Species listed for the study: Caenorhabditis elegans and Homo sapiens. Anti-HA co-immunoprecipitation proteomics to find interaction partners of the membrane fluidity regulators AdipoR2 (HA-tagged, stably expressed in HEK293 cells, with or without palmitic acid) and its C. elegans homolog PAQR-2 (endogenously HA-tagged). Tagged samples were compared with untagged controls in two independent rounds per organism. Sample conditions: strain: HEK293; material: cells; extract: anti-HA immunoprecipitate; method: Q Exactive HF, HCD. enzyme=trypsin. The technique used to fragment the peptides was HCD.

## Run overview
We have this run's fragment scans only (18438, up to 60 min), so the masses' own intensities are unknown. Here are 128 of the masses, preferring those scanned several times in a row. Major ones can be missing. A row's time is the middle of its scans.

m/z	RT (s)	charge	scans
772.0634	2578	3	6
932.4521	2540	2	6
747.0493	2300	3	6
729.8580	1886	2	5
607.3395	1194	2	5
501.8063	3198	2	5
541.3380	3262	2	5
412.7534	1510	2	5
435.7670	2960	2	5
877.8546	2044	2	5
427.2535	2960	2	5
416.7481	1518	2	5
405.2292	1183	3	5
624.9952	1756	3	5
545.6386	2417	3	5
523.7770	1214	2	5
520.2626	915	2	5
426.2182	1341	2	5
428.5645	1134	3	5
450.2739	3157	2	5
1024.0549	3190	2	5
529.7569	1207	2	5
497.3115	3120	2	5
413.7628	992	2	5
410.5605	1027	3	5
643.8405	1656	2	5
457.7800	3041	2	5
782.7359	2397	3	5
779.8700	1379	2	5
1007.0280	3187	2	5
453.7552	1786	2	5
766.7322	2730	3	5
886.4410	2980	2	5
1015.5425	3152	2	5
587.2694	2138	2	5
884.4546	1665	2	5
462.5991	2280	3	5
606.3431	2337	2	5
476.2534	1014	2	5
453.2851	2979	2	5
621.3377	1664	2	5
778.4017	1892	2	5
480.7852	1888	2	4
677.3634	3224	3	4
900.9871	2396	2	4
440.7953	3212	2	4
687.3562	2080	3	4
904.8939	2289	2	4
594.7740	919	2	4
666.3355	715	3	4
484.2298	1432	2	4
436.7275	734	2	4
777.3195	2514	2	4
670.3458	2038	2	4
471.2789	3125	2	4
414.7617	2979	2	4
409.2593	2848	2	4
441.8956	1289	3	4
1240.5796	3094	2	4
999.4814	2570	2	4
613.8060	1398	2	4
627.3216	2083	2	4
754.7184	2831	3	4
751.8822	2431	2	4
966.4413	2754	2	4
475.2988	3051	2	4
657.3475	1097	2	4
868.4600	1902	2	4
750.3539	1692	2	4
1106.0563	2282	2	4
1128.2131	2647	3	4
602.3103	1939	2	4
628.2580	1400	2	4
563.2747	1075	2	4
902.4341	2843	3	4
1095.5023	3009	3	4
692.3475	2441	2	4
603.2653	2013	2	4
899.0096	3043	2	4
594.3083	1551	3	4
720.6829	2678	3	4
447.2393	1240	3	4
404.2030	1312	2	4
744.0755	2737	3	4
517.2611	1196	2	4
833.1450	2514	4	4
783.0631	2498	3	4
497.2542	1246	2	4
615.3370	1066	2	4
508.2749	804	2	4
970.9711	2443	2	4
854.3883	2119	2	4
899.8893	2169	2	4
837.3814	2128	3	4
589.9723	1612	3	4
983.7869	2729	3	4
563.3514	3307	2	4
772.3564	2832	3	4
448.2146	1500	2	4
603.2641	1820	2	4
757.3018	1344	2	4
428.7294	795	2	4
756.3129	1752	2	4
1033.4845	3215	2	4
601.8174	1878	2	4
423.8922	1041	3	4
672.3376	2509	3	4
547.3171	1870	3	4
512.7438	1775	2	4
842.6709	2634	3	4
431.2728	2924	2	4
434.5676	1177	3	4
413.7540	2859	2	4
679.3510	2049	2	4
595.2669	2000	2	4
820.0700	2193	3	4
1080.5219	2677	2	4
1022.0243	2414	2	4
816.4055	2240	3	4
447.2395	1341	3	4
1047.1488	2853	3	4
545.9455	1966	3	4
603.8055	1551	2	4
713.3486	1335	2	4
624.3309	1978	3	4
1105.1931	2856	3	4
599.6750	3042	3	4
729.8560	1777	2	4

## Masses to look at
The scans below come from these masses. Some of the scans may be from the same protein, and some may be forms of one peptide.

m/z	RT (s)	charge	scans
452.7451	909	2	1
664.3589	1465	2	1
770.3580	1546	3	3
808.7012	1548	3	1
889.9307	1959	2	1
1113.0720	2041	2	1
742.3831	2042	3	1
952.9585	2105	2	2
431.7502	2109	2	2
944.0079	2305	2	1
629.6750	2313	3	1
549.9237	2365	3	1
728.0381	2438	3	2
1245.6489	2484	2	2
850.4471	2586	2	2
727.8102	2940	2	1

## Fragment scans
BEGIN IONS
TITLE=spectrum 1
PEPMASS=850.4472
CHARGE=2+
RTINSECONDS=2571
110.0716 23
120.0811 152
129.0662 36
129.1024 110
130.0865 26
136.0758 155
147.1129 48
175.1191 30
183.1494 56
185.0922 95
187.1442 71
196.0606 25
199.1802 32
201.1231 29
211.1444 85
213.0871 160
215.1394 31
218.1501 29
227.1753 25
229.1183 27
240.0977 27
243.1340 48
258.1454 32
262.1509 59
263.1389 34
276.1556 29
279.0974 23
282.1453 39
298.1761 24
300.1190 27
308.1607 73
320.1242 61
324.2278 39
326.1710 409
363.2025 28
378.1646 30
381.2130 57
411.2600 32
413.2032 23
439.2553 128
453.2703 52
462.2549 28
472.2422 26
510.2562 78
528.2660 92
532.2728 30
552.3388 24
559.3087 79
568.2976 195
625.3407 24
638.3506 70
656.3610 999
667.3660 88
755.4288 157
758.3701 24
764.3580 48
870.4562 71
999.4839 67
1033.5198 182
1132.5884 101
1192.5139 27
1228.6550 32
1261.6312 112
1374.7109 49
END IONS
Ion assignments: 147.11 y1+; 276.16 y2+; 462.25 y4+; 559.31 y5+; 656.36 y6+; 755.43 y7+; 870.46 y8+; 1033.52 y9+; 1132.59 y10+; 1261.63 y11+; 1374.71 y12+; 213.09 b2+; 326.17 b3+; 439.26 b4+; 568.30 b5+; 667.37 b6+; 129.10 y1-H2O+; 130.09 y1-NH3+; 258.15 y2-H2O+; 638.35 y6-H2O+; 308.16 b3-H2O+; 185.09 a2+; 298.18 a3+; 411.26 a4+; 183.15 internal-PL-CO; 199.18 internal-LL-CO; 201.12 internal-EV-CO; 211.14 internal-PL; 215.14 internal-LE-CO; 227.18 internal-LL; 229.12 internal-EV; 243.13 internal-LE; 263.14 internal-VY; 279.10 internal-YD; 282.15 internal-PPS; 324.23 internal-PLL; 378.16 internal-VYD; 381.21 internal-VPPS; 413.20 internal-PSVE; 453.27 internal-PLLE; 510.26 internal-PPSVE; 552.34 internal-PLLEV; 136.08 Imm-Y
Shortlist: {"DPLLEVYDVPPSVEK": 0.90}
Protein: Breast cancer anti-estrogen resistance protein 1 (BCAR1, P56945)

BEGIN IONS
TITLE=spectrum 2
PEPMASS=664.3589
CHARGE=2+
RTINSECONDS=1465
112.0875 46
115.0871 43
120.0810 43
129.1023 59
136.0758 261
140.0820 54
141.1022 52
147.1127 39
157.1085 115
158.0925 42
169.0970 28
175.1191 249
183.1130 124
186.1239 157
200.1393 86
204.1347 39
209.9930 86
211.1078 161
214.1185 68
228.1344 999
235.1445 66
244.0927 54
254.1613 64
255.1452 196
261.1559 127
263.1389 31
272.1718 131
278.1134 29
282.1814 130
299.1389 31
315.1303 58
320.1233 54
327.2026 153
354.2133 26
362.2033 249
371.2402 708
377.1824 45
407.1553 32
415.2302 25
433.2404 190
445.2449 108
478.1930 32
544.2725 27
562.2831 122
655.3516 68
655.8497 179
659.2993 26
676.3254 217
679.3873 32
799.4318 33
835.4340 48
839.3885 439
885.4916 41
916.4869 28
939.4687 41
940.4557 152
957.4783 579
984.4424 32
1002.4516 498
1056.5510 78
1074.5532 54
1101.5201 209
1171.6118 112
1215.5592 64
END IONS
Ion assignments: 175.12 y1+; 272.17 y2+; 371.24 y3+; 1074.55 y10+; 1171.61 y11+; 254.16 b2+; 679.39 b7+; 957.48 b9+; 1056.55 b10+; 157.11 y1-H2O+; 158.09 y1-NH3+; 255.15 y2-NH3+; 354.21 y3-NH3+; 939.47 b9-H2O+; 940.46 b9-NH3+; 655.35 p-H2O++; 655.85 p-NH3++; 112.09 Imm-R-NH3; 136.08 Imm-Y
Shortlist: {"RPGPGTLYDVPR": 0.99}
Protein: Breast cancer anti-estrogen resistance protein 1 (BCAR1, P56945)

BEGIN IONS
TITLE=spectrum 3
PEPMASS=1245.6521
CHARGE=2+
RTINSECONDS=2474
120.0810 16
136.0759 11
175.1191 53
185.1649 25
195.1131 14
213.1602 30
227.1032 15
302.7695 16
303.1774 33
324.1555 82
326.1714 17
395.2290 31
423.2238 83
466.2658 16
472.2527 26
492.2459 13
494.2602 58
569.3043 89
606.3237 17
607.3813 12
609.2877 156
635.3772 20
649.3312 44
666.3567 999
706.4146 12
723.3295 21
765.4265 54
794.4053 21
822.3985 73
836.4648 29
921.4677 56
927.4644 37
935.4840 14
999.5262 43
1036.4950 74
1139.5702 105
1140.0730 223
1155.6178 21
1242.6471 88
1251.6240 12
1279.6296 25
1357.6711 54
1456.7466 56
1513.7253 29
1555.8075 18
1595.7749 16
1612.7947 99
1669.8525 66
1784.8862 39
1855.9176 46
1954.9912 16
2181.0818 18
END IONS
Ion assignments: 175.12 y1+; 472.25 y4+; 569.30 y5+; 666.36 y6+; 765.43 y7+; 836.46 y8+; 999.53 y9+; 1155.62 y11+; 1242.65 y12+; 1357.67 y13+; 1456.75 y14+; 1555.81 y15+; 1669.85 y17+; 1784.89 y18+; 1855.92 y19+; 1954.99 y20+; 2181.08 y22+; 1139.57 y23++; 213.16 b2+; 635.38 b6+; 706.41 b7+; 935.48 b10+; 649.33 y6-NH3+; 185.16 a2+; 607.38 a6+; 195.11 internal-PP; 227.10 internal-PE; 324.16 internal-PPE; 326.17 internal-PEV; 423.22 internal-PPEV; 492.25 internal-PPPAE; 494.26 internal-PPEVA; 609.29 internal-PPEVAD; 136.08 Imm-Y; 1140.07 y23++ iso1
Shortlist: {"VLPPEVADGGVVDSGVYAVPPPAER": 0.99}
Protein: Breast cancer anti-estrogen resistance protein 1 (BCAR1, P56945)

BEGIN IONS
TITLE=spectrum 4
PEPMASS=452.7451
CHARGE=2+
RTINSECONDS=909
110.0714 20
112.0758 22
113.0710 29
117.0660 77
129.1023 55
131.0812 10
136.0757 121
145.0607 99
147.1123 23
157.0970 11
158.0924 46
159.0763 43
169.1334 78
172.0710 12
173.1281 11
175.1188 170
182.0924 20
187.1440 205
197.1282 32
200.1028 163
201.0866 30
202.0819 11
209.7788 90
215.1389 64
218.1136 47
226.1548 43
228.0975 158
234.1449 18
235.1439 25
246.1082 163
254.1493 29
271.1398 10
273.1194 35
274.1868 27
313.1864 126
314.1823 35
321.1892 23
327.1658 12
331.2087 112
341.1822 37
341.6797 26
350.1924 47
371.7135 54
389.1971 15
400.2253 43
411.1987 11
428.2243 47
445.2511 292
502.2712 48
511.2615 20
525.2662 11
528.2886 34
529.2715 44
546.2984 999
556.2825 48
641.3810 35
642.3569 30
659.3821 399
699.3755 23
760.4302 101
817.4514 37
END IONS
Ion assignments: 175.12 y1+; 274.19 y2+; 331.21 y3+; 445.25 y4+; 546.30 y5+; 659.38 y6+; 760.43 y7+; 817.45 y8+; 145.06 b2+; 246.11 b3+; 158.09 y1-NH3+; 314.18 y3-NH3+; 428.22 y4-NH3+; 528.29 y5-H2O+; 529.27 y5-NH3+; 642.36 y6-NH3+; 321.19 y6-H2O++; 371.71 y7-H2O++; 400.23 y8-H2O++; 228.10 b3-H2O+; 341.18 b4-H2O+; 117.07 a2+; 218.11 a3+; 129.10 internal-GV-CO; 131.08 internal-GT-CO; 157.10 internal-GV; 159.08 internal-GT; 172.07 internal-NG; 187.14 internal-TL-CO; 197.13 internal-TL-H2O; 215.14 internal-TL; 271.14 internal-NGV; 273.12 internal-TNG
Shortlist: {"SGTLTNGVR": 0.99}

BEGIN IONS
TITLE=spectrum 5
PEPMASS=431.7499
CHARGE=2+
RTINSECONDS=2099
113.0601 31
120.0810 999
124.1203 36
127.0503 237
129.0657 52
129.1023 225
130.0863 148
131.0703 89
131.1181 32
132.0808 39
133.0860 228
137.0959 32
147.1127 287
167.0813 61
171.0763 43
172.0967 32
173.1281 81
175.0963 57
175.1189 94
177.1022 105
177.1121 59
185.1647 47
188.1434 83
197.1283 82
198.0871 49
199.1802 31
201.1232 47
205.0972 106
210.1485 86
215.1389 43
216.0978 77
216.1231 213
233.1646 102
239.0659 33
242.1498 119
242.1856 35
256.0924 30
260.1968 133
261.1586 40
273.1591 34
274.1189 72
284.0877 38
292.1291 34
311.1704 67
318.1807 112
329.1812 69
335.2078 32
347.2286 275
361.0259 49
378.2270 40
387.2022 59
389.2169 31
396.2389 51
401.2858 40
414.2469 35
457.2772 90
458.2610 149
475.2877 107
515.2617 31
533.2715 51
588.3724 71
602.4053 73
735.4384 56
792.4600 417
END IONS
Ion assignments: 147.11 y1+; 260.20 y2+; 347.23 y3+; 475.29 y4+; 201.12 b2+; 387.20 b3+; 515.26 b4+; 129.10 y1-H2O+; 130.09 y1-NH3+; 242.19 y2-H2O+; 457.28 y4-H2O+; 458.26 y4-NH3+; 173.13 a2+; 311.17 internal-QSI-H2O; 329.18 internal-QSI
Shortlist: {"LSWQSIK as its M+1 isotope": 0.80}

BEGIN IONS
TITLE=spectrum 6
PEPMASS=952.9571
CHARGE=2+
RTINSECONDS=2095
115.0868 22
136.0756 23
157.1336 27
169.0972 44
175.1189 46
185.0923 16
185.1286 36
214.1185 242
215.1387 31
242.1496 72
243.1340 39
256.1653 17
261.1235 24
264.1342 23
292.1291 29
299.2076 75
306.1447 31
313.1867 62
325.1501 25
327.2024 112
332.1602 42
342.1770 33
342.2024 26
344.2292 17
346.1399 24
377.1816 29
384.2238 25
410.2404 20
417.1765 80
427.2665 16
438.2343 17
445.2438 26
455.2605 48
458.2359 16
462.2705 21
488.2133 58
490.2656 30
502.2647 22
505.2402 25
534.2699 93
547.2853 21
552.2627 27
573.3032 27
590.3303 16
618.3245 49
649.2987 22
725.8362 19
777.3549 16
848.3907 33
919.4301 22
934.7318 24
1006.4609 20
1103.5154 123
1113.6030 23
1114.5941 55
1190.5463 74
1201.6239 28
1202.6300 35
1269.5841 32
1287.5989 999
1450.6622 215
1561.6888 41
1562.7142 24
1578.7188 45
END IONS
Ion assignments: 175.12 y1+; 534.27 y4+; 649.30 y5+; 777.35 y6+; 848.39 y7+; 919.43 y8+; 1006.46 y9+; 1103.52 y10+; 552.26 y10++; 1190.55 y11+; 1287.60 y12+; 1450.66 y13+; 725.84 y13++; 1578.72 y14+; 214.12 b3+; 327.20 b4+; 455.26 b5+; 618.32 b6+; 1269.58 y12-H2O+; 1561.69 y14-NH3+; 438.23 b5-NH3+; 115.09 a2+; 299.21 a4+; 427.27 a5+; 590.33 a6+; 157.13 internal-AL-CO; 185.09 internal-PS; 185.13 internal-AL; 242.15 internal-LQ; 256.17 internal-AAL; 261.12 internal-YP; 264.13 internal-QY-CO; 292.13 internal-QY; 313.19 internal-ALQ; 346.14 internal-DMV; 384.22 internal-AALQ; 502.26 internal-LQYP; 136.08 Imm-Y
Shortlist: {"AAALQYPSPSAAQDMVER": 0.90}
Protein: Breast cancer anti-estrogen resistance protein 1 (BCAR1, P56945)

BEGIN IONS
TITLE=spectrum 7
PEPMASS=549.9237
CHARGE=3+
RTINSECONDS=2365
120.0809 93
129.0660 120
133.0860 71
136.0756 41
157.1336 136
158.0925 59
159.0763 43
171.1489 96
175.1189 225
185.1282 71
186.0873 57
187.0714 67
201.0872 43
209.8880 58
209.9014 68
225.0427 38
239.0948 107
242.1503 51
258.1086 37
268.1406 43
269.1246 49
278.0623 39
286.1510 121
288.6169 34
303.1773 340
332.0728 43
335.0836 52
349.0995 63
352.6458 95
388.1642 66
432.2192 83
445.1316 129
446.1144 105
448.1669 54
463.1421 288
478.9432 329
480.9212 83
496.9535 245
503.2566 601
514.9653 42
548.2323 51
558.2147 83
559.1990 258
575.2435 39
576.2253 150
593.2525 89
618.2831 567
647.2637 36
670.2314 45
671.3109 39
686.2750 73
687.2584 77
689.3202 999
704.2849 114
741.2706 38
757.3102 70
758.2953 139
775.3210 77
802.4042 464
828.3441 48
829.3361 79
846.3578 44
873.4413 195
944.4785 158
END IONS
Ion assignments: 175.12 y1+; 303.18 y2+; 432.22 y3+; 503.26 y4+; 618.28 y5+; 689.32 y6+; 802.40 y7+; 873.44 y8+; 944.48 y9+; 278.06 b2+; 349.10 b3+; 463.14 b4+; 576.23 b5+; 704.28 b6+; 775.32 b7+; 846.36 b8+; 158.09 y1-NH3+; 286.15 y2-NH3+; 671.31 y6-H2O+; 332.07 b3-NH3+; 445.13 b4-H2O+; 446.11 b4-NH3+; 558.21 b5-H2O+; 559.20 b5-NH3+; 686.28 b6-H2O+; 687.26 b6-NH3+; 757.31 b7-H2O+; 758.30 b7-NH3+; 828.34 b8-H2O+; 829.34 b8-NH3+; 548.23 a5+; 157.13 internal-AI-CO; 159.08 internal-AD-CO; 185.13 internal-AI; 186.09 internal-AN; 187.07 internal-AD; 201.09 internal-AE; 242.15 internal-LQ; 258.11 internal-EQ; 335.08 internal-C(+45.99)AN; 448.17 internal-C(+45.99)ANL
Shortlist: {"QC(+45.99)ANLQAAIADAEQR": 0.99}
Protein: Keratin, type II cytoskeletal 6A (KRT6A, P02538) (or a close relative), a common contaminant

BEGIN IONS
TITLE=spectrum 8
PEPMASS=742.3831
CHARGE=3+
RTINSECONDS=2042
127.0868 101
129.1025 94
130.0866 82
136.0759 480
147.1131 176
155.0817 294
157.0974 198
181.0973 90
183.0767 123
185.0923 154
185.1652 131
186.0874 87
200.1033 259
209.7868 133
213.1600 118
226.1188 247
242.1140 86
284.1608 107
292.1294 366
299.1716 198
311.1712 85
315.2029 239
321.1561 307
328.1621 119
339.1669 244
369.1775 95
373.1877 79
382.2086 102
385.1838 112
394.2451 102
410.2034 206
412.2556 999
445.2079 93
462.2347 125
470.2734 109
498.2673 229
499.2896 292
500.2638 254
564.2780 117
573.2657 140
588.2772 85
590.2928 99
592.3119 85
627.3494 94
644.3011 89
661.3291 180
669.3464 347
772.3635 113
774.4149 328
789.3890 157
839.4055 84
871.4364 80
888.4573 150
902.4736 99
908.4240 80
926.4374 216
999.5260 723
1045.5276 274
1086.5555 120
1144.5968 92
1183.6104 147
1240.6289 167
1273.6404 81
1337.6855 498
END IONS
Ion assignments: 147.11 y1+; 315.20 y3+; 412.26 y4+; 499.29 y5+; 627.35 y6+; 774.41 y7+; 902.47 y8+; 999.53 y9+; 500.26 y9++; 1086.56 y10+; 1183.61 y11+; 592.31 y11++; 1240.63 y12+; 1337.69 y13+; 669.35 y13++; 200.10 b2+; 328.16 b3+; 385.18 b4+; 498.27 b5+; 661.33 b6+; 789.39 b7+; 888.46 b8+; 129.10 y1-H2O+; 130.09 y1-NH3+; 394.25 y4-H2O+; 183.08 b2-NH3+; 644.30 b6-NH3+; 772.36 b7-NH3+; 871.44 b8-NH3+; 470.27 a5+; 127.09 internal-PG-CO; 155.08 internal-PG; 157.10 internal-PS-CO; 185.09 internal-PS; 186.09 internal-QG; 226.12 internal-PQ; 242.11 internal-GPS; 292.13 internal-YQ; 299.17 internal-QGL; 339.17 internal-PGPS; 373.19 internal-PQF; 382.21 internal-QVPG; 410.20 internal-PSPQ; 462.23 internal-QGLY; 564.28 internal-PGPSPQ; 588.28 internal-PQFQS; 136.08 Imm-Y
Shortlist: {"AQQGLYQVPGPSPQFQSPPAK": 0.99}
Protein: Breast cancer anti-estrogen resistance protein 1 (BCAR1, P56945)

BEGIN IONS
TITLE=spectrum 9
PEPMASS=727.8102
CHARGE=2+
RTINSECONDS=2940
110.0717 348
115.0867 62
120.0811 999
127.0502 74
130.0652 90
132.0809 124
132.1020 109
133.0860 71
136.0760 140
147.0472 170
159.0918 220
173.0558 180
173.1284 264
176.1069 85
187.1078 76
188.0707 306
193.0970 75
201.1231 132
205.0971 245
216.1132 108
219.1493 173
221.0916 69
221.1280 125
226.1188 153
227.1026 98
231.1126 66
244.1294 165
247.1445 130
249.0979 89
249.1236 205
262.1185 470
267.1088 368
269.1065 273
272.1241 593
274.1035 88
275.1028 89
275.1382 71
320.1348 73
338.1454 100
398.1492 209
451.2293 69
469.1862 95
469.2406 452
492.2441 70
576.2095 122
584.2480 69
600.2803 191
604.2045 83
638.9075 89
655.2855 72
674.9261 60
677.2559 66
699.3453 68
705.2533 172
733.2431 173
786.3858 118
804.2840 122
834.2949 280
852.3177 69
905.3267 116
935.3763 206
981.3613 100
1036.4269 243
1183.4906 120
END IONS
Ion assignments: 132.10 y1+; 469.24 y4+; 600.28 y5+; 699.35 y6+; 786.39 y7+; 935.38 y8+; 1036.43 y9+; 1183.49 y10+; 173.06 b2+; 272.12 b3+; 451.23 y4-H2O+; 244.13 a3+; 320.13 internal-HEA-H2O; 338.15 internal-HEA; 398.15 internal-MHE; 469.19 internal-MHEA; 110.07 Imm-H; 120.08 Imm-F
Shortlist: {"GDVFTC(+45.99)SVMHEAL": 0.99}

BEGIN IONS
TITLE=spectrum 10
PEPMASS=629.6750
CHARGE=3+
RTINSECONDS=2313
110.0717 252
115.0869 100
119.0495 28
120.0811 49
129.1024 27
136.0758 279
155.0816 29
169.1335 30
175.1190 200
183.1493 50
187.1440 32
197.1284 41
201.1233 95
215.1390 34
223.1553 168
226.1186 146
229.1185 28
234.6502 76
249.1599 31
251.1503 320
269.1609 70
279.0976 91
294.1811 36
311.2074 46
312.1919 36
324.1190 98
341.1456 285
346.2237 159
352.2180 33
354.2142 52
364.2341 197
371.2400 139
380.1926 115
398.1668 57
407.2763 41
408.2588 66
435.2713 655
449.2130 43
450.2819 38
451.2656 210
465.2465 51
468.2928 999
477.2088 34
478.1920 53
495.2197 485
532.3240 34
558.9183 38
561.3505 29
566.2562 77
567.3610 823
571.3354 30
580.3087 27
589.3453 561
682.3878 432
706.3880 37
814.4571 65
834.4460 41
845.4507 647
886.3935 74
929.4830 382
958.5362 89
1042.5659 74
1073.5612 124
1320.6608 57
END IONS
Ion assignments: 175.12 y1+; 371.24 y3+; 468.29 y4+; 234.65 y4++; 567.36 y5+; 682.39 y6+; 845.45 y7+; 958.54 y8+; 1073.56 y9+; 251.15 b2+; 364.23 b3+; 435.27 b4+; 532.32 b5+; 589.35 b6+; 814.46 b8+; 929.48 b9+; 465.25 b9++; 1042.57 b10+; 1320.66 b12+; 354.21 y3-NH3+; 450.28 y4-H2O+; 451.27 y4-NH3+; 346.22 b3-H2O+; 571.34 b6-H2O+; 223.16 a2+; 407.28 a4+; 561.35 a6+; 155.08 internal-PG; 169.13 internal-VP-CO; 197.13 internal-VP; 201.12 internal-DI-CO; 226.12 internal-PQ; 229.12 internal-DI; 279.10 internal-YD; 294.18 internal-VPP; 341.15 internal-PQD; 380.19 internal-PGPQ; 398.17 internal-GPQD; 495.22 internal-PGPQD; 110.07 Imm-H; 136.08 Imm-Y
Shortlist: {"HLLAPGPQDIYDVPPVR": 0.99}
Protein: Breast cancer anti-estrogen resistance protein 1 (BCAR1, P56945)

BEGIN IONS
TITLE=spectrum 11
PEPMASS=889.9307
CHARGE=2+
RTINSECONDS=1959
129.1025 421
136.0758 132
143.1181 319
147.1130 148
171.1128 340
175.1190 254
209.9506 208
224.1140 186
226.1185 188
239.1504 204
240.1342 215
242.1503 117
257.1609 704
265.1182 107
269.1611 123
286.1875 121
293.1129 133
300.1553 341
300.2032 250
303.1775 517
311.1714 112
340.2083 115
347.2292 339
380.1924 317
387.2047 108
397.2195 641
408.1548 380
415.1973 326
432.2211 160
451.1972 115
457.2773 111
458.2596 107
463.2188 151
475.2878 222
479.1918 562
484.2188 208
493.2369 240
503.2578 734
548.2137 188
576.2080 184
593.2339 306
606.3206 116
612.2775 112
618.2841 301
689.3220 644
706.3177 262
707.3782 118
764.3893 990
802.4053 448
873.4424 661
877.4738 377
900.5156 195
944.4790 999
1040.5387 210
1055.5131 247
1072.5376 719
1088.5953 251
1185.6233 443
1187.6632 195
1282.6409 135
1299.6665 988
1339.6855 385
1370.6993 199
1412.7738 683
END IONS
Ion assignments: 175.12 y1+; 303.18 y2+; 432.22 y3+; 503.26 y4+; 618.28 y5+; 689.32 y6+; 802.41 y7+; 873.44 y8+; 944.48 y9+; 1072.54 y10+; 1185.62 y11+; 1299.67 y12+; 1370.70 y13+; 257.16 b2+; 415.20 y3-NH3+; 1055.51 y10-NH3+; 1282.64 y12-NH3+; 239.15 b2-H2O+; 240.13 b2-NH3+; 242.15 internal-LQ; 300.16 internal-IAD
Shortlist: {"KQC(+45.99)ANLQAAIADAEQR as its M+3 isotope": 0.99}
Protein: Keratin, type II cytoskeletal 6A (KRT6A, P02538) (or a close relative), a common contaminant

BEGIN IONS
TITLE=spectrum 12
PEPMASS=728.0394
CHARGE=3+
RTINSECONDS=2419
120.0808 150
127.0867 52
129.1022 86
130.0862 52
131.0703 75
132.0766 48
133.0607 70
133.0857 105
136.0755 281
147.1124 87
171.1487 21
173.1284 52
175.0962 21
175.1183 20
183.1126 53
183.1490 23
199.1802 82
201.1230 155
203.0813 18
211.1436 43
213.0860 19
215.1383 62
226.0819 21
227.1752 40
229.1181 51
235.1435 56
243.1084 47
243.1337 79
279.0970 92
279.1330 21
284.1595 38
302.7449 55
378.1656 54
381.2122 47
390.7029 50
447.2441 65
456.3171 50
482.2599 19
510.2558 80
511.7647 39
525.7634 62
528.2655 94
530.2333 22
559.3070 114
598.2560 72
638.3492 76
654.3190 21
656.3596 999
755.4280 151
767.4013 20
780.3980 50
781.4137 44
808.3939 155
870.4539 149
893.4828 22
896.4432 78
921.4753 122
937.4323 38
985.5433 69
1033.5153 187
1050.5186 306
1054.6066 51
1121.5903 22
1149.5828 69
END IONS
Relative to scan 1, the neutral mass is about 482.22 Da heavier. Recurring here: that scan's y1+, y5+, y6+, y7+, y8+ and y9+. Shifted by that mass: that scan's b3+ to 808.39 (b8+ here), b4+ to 921.48 (b9+ here), b5+ to 1050.52 (b10+ here), b6+ to 1149.58 (b11+ here).
Ion assignments: 147.11 y1+; 559.31 y5+; 656.36 y6+; 755.43 y7+; 870.45 y8+; 1033.52 y9+; 598.26 b6+; 808.39 b8+; 921.48 b9+; 1050.52 b10+; 525.76 b10++; 1149.58 b11+; 129.10 y1-H2O+; 130.09 y1-NH3+; 638.35 y6-H2O+; 127.09 a2+; 780.40 a8+; 893.48 a9+; 1121.59 a11+; 183.15 internal-PL-CO; 199.18 internal-LL-CO; 201.12 internal-EV-CO; 211.14 internal-PL; 213.09 internal-PN(+0.98); 215.14 internal-LE-CO; 227.18 internal-LL; 229.12 internal-EV; 243.13 internal-LE; 279.10 internal-YD; 284.16 internal-PSV; 378.17 internal-VYD; 381.21 internal-VPPS; 510.26 internal-PPSVE; 136.08 Imm-Y
Shortlist: {"GPN(+0.98)GRDPLLEVYDVPPSVEK": 0.90}
Protein: Breast cancer anti-estrogen resistance protein 1 (BCAR1, P56945)

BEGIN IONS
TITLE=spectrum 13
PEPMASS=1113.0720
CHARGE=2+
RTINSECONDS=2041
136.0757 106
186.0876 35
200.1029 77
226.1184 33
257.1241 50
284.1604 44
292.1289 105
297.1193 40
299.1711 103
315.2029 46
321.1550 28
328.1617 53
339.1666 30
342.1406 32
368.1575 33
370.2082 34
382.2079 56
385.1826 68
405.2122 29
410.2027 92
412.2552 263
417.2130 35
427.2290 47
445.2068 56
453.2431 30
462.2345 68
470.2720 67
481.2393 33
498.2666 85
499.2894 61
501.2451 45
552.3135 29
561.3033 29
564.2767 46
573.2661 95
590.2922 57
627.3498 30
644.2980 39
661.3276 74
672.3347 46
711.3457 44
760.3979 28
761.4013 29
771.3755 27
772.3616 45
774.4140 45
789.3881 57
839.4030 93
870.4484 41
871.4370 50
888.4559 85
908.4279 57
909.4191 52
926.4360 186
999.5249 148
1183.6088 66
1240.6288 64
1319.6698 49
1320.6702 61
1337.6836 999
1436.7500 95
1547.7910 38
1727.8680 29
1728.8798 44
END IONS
The same neutral mass as scan 8, at another charge and at about the same time. Shared peaks include scan 8's y4+, y5+, y6+, y7+, y9+, y11+, y12+ and y13+.
Ion assignments: 315.20 y3+; 412.26 y4+; 499.29 y5+; 627.35 y6+; 774.41 y7+; 999.52 y9+; 1183.61 y11+; 1240.63 y12+; 1337.68 y13+; 1436.75 y14+; 1727.87 y16+; 200.10 b2+; 328.16 b3+; 385.18 b4+; 498.27 b5+; 661.33 b6+; 789.39 b7+; 888.46 b8+; 1319.67 y13-H2O+; 1547.79 y15-NH3+; 368.16 b4-NH3+; 481.24 b5-NH3+; 644.30 b6-NH3+; 771.38 b7-H2O+; 772.36 b7-NH3+; 870.45 b8-H2O+; 871.44 b8-NH3+; 470.27 a5+; 186.09 internal-QG; 226.12 internal-PQ; 257.12 internal-QQ; 292.13 internal-YQ; 299.17 internal-QGL; 339.17 internal-PGPS; 382.21 internal-QVPG; 405.21 internal-LYQ; 410.20 internal-PSPQ; 427.23 internal-QQGL; 462.23 internal-QGLY; 501.25 internal-PQFQ; 564.28 internal-PGPSPQ; 136.08 Imm-Y; 1320.67 y13-H2O+ iso1; 1728.88 y16+ iso1
Shortlist: {"AQQGLYQVPGPSPQFQSPPAK": 0.99}
Protein: Breast cancer anti-estrogen resistance protein 1 (BCAR1, P56945)

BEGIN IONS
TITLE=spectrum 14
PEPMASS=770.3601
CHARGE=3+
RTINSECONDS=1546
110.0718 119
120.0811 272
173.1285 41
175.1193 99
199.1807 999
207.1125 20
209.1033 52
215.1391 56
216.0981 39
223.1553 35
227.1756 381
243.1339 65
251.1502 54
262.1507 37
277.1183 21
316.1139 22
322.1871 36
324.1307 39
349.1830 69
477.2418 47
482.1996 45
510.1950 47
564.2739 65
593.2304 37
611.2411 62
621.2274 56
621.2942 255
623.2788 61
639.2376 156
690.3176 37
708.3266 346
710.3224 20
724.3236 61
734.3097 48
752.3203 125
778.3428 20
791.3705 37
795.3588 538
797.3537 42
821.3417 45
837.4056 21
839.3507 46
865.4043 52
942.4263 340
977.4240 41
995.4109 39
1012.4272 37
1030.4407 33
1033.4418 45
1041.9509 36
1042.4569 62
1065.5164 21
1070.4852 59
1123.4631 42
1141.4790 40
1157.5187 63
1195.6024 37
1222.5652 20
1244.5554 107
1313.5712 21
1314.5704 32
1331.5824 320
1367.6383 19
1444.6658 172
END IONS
Ion assignments: 175.12 y1+; 262.15 y2+; 349.18 y3+; 477.24 y4+; 564.27 y5+; 621.29 y6+; 708.33 y7+; 795.36 y8+; 942.43 y9+; 1070.49 y10+; 1157.52 y11+; 1244.56 y12+; 1331.58 y13+; 1444.67 y14+; 791.37 y15++; 977.42 y19++; 1041.95 y20++; 227.18 b2+; 865.40 b8+; 1065.52 b10+; 1367.64 b13+; 690.32 y7-H2O+; 1313.57 y13-H2O+; 1033.44 y20-NH3++; 199.18 a2+; 837.41 a8+; 209.10 internal-AH; 215.14 internal-LE-CO; 216.10 internal-SQ; 223.16 internal-HL-CO; 243.13 internal-LE; 251.15 internal-HL; 316.11 internal-EGE; 322.19 internal-AHL; 324.13 internal-DAH; 110.07 Imm-H; 120.08 Imm-F; 1042.46 y20++ iso1; 1314.57 y13-H2O+ iso1
Shortlist: {"LLEGEDAHLSSSQFSSGSQSSR": 0.99}
Protein: Keratin, type I cytoskeletal 14 (KRT14, P02533) (or a close relative), a common contaminant

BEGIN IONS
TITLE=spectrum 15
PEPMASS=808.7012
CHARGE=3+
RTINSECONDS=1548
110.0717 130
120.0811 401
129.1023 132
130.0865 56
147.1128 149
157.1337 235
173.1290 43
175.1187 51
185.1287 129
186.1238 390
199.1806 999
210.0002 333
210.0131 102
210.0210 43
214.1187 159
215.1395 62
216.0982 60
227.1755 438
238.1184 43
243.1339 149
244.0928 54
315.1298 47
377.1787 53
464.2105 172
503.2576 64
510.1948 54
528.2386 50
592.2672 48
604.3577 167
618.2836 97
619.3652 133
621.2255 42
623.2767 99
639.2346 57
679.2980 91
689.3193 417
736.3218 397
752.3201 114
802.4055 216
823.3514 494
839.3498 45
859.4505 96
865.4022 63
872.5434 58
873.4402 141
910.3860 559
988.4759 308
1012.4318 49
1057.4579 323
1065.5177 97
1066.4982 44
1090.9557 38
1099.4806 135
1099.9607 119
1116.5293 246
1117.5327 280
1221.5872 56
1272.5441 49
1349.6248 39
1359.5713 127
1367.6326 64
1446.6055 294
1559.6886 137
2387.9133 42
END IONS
Relative to scan 14, this peptide measures about 115.02 Da heavier. The peaks in common include that scan's b2+, b8+, b10+ and b13+. Shifted by that mass: that scan's y2+ to 377.18 (y3+ here), y3+ to 464.21 (y4+ here), y4+ to 592.27 (y5+ here), y5+ to 679.30 (y6+ here), y6+ to 736.32 (y7+ here).
Ion assignments: 377.18 y3+; 464.21 y4+; 592.27 y5+; 679.30 y6+; 736.32 y7+; 823.35 y8+; 910.39 y9+; 1057.46 y10+; 1272.54 y12+; 1359.57 y13+; 1446.61 y14+; 1559.69 y15+; 227.18 b2+; 865.40 b8+; 1065.52 b10+; 1367.63 b13+; 1090.96 y21-NH3++; 1221.59 b12-H2O+; 1349.62 b13-H2O+; 199.18 a2+; 215.14 internal-LE-CO; 216.10 internal-SQ; 243.13 internal-LE; 110.07 Imm-H; 120.08 Imm-F
Shortlist: {"LLEGEDAHLSSSQFSSGSQSSRD": 0.99}
Protein: Keratin, type I cytoskeletal 14 (KRT14, P02533) (or a close relative), a common contaminant

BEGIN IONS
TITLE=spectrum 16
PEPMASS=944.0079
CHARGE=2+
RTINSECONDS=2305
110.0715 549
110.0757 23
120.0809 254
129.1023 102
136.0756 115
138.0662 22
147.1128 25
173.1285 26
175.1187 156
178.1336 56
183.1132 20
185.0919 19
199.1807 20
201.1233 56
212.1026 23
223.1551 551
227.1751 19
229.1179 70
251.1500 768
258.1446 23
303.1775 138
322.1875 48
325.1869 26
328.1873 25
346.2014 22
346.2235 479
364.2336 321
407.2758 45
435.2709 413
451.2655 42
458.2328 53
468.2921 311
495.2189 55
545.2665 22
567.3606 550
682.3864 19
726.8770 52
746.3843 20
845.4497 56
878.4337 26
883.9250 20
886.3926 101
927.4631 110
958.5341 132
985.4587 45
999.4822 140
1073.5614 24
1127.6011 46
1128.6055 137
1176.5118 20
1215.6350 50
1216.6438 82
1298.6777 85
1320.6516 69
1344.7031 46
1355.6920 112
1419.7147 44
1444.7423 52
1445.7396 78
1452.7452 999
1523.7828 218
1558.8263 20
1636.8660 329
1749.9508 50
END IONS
The same neutral mass as scan 10, at another charge and at about the same time. Shared peaks include that scan's b12+, y1+, y4+, y5+, y6+, y7+, y8+ and y9+.
Ion assignments: 175.12 y1+; 468.29 y4+; 567.36 y5+; 682.39 y6+; 845.45 y7+; 958.53 y8+; 1073.56 y9+; 1298.68 y11+; 1355.69 y12+; 1452.75 y13+; 726.88 y13++; 1523.78 y14+; 1636.87 y15+; 1749.95 y16+; 251.15 b2+; 364.23 b3+; 435.27 b4+; 1320.65 b12+; 1419.71 b13+; 451.27 y4-NH3+; 346.22 b3-H2O+; 223.16 a2+; 407.28 a4+; 199.18 internal-LL-CO; 201.12 internal-DI-CO; 227.18 internal-LL; 229.12 internal-DI; 495.22 internal-PGPQD; 110.07 Imm-H; 136.08 Imm-Y
Shortlist: {"HLLAPGPQDIYDVPPVR": 0.99}
Protein: Breast cancer anti-estrogen resistance protein 1 (BCAR1, P56945)

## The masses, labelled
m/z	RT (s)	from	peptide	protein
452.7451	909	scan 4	SGTLTNGVR	-
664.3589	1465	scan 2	RPGPGTLYDVPR	BCAR1
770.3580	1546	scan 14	LLEGEDAHLSSSQFSSGSQSSR	KRT14 (or a close relative), a contaminant
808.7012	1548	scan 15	LLEGEDAHLSSSQFSSGSQSSRD	KRT14 (or a close relative), a contaminant
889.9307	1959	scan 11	KQC(+45.99)ANLQAAIADAEQR as its M+3 isotope	KRT6A (or a close relative), a contaminant
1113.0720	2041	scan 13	AQQGLYQVPGPSPQFQSPPAK	BCAR1
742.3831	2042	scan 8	AQQGLYQVPGPSPQFQSPPAK	BCAR1
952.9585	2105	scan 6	AAALQYPSPSAAQDMVER	BCAR1
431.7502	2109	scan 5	LSWQSIK as its M+1 isotope (uncertain)	-
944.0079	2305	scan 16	HLLAPGPQDIYDVPPVR	BCAR1
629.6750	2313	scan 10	HLLAPGPQDIYDVPPVR	BCAR1
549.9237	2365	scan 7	QC(+45.99)ANLQAAIADAEQR	KRT6A (or a close relative), a contaminant
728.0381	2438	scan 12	GPN(+0.98)GRDPLLEVYDVPPSVEK	BCAR1
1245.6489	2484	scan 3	VLPPEVADGGVVDSGVYAVPPPAER	BCAR1
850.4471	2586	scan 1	DPLLEVYDVPPSVEK	BCAR1
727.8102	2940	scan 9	GDVFTC(+45.99)SVMHEAL	-

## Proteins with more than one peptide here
- Scans 1, 2, 3, 6, 8, 10, 12, 13 and 16: 7 peptides of Breast cancer anti-estrogen resistance protein 1 (BCAR1, P56945). These scans cover residues 123-143, 239-255, 276-295, 380-391, 394-418 and 832-849 of its 870 residues.
- Scans 7 and 11: 2 peptides of Keratin, type II cytoskeletal 6A (KRT6A, P02538), a common contaminant. These scans cover residues 400-415 of its 564 residues. Each could also come from a close relative.
- Scans 14 and 15: 2 peptides of Keratin, type I cytoskeletal 14 (KRT14, P02533), a common contaminant. These scans cover residues 418-440 of its 472 residues.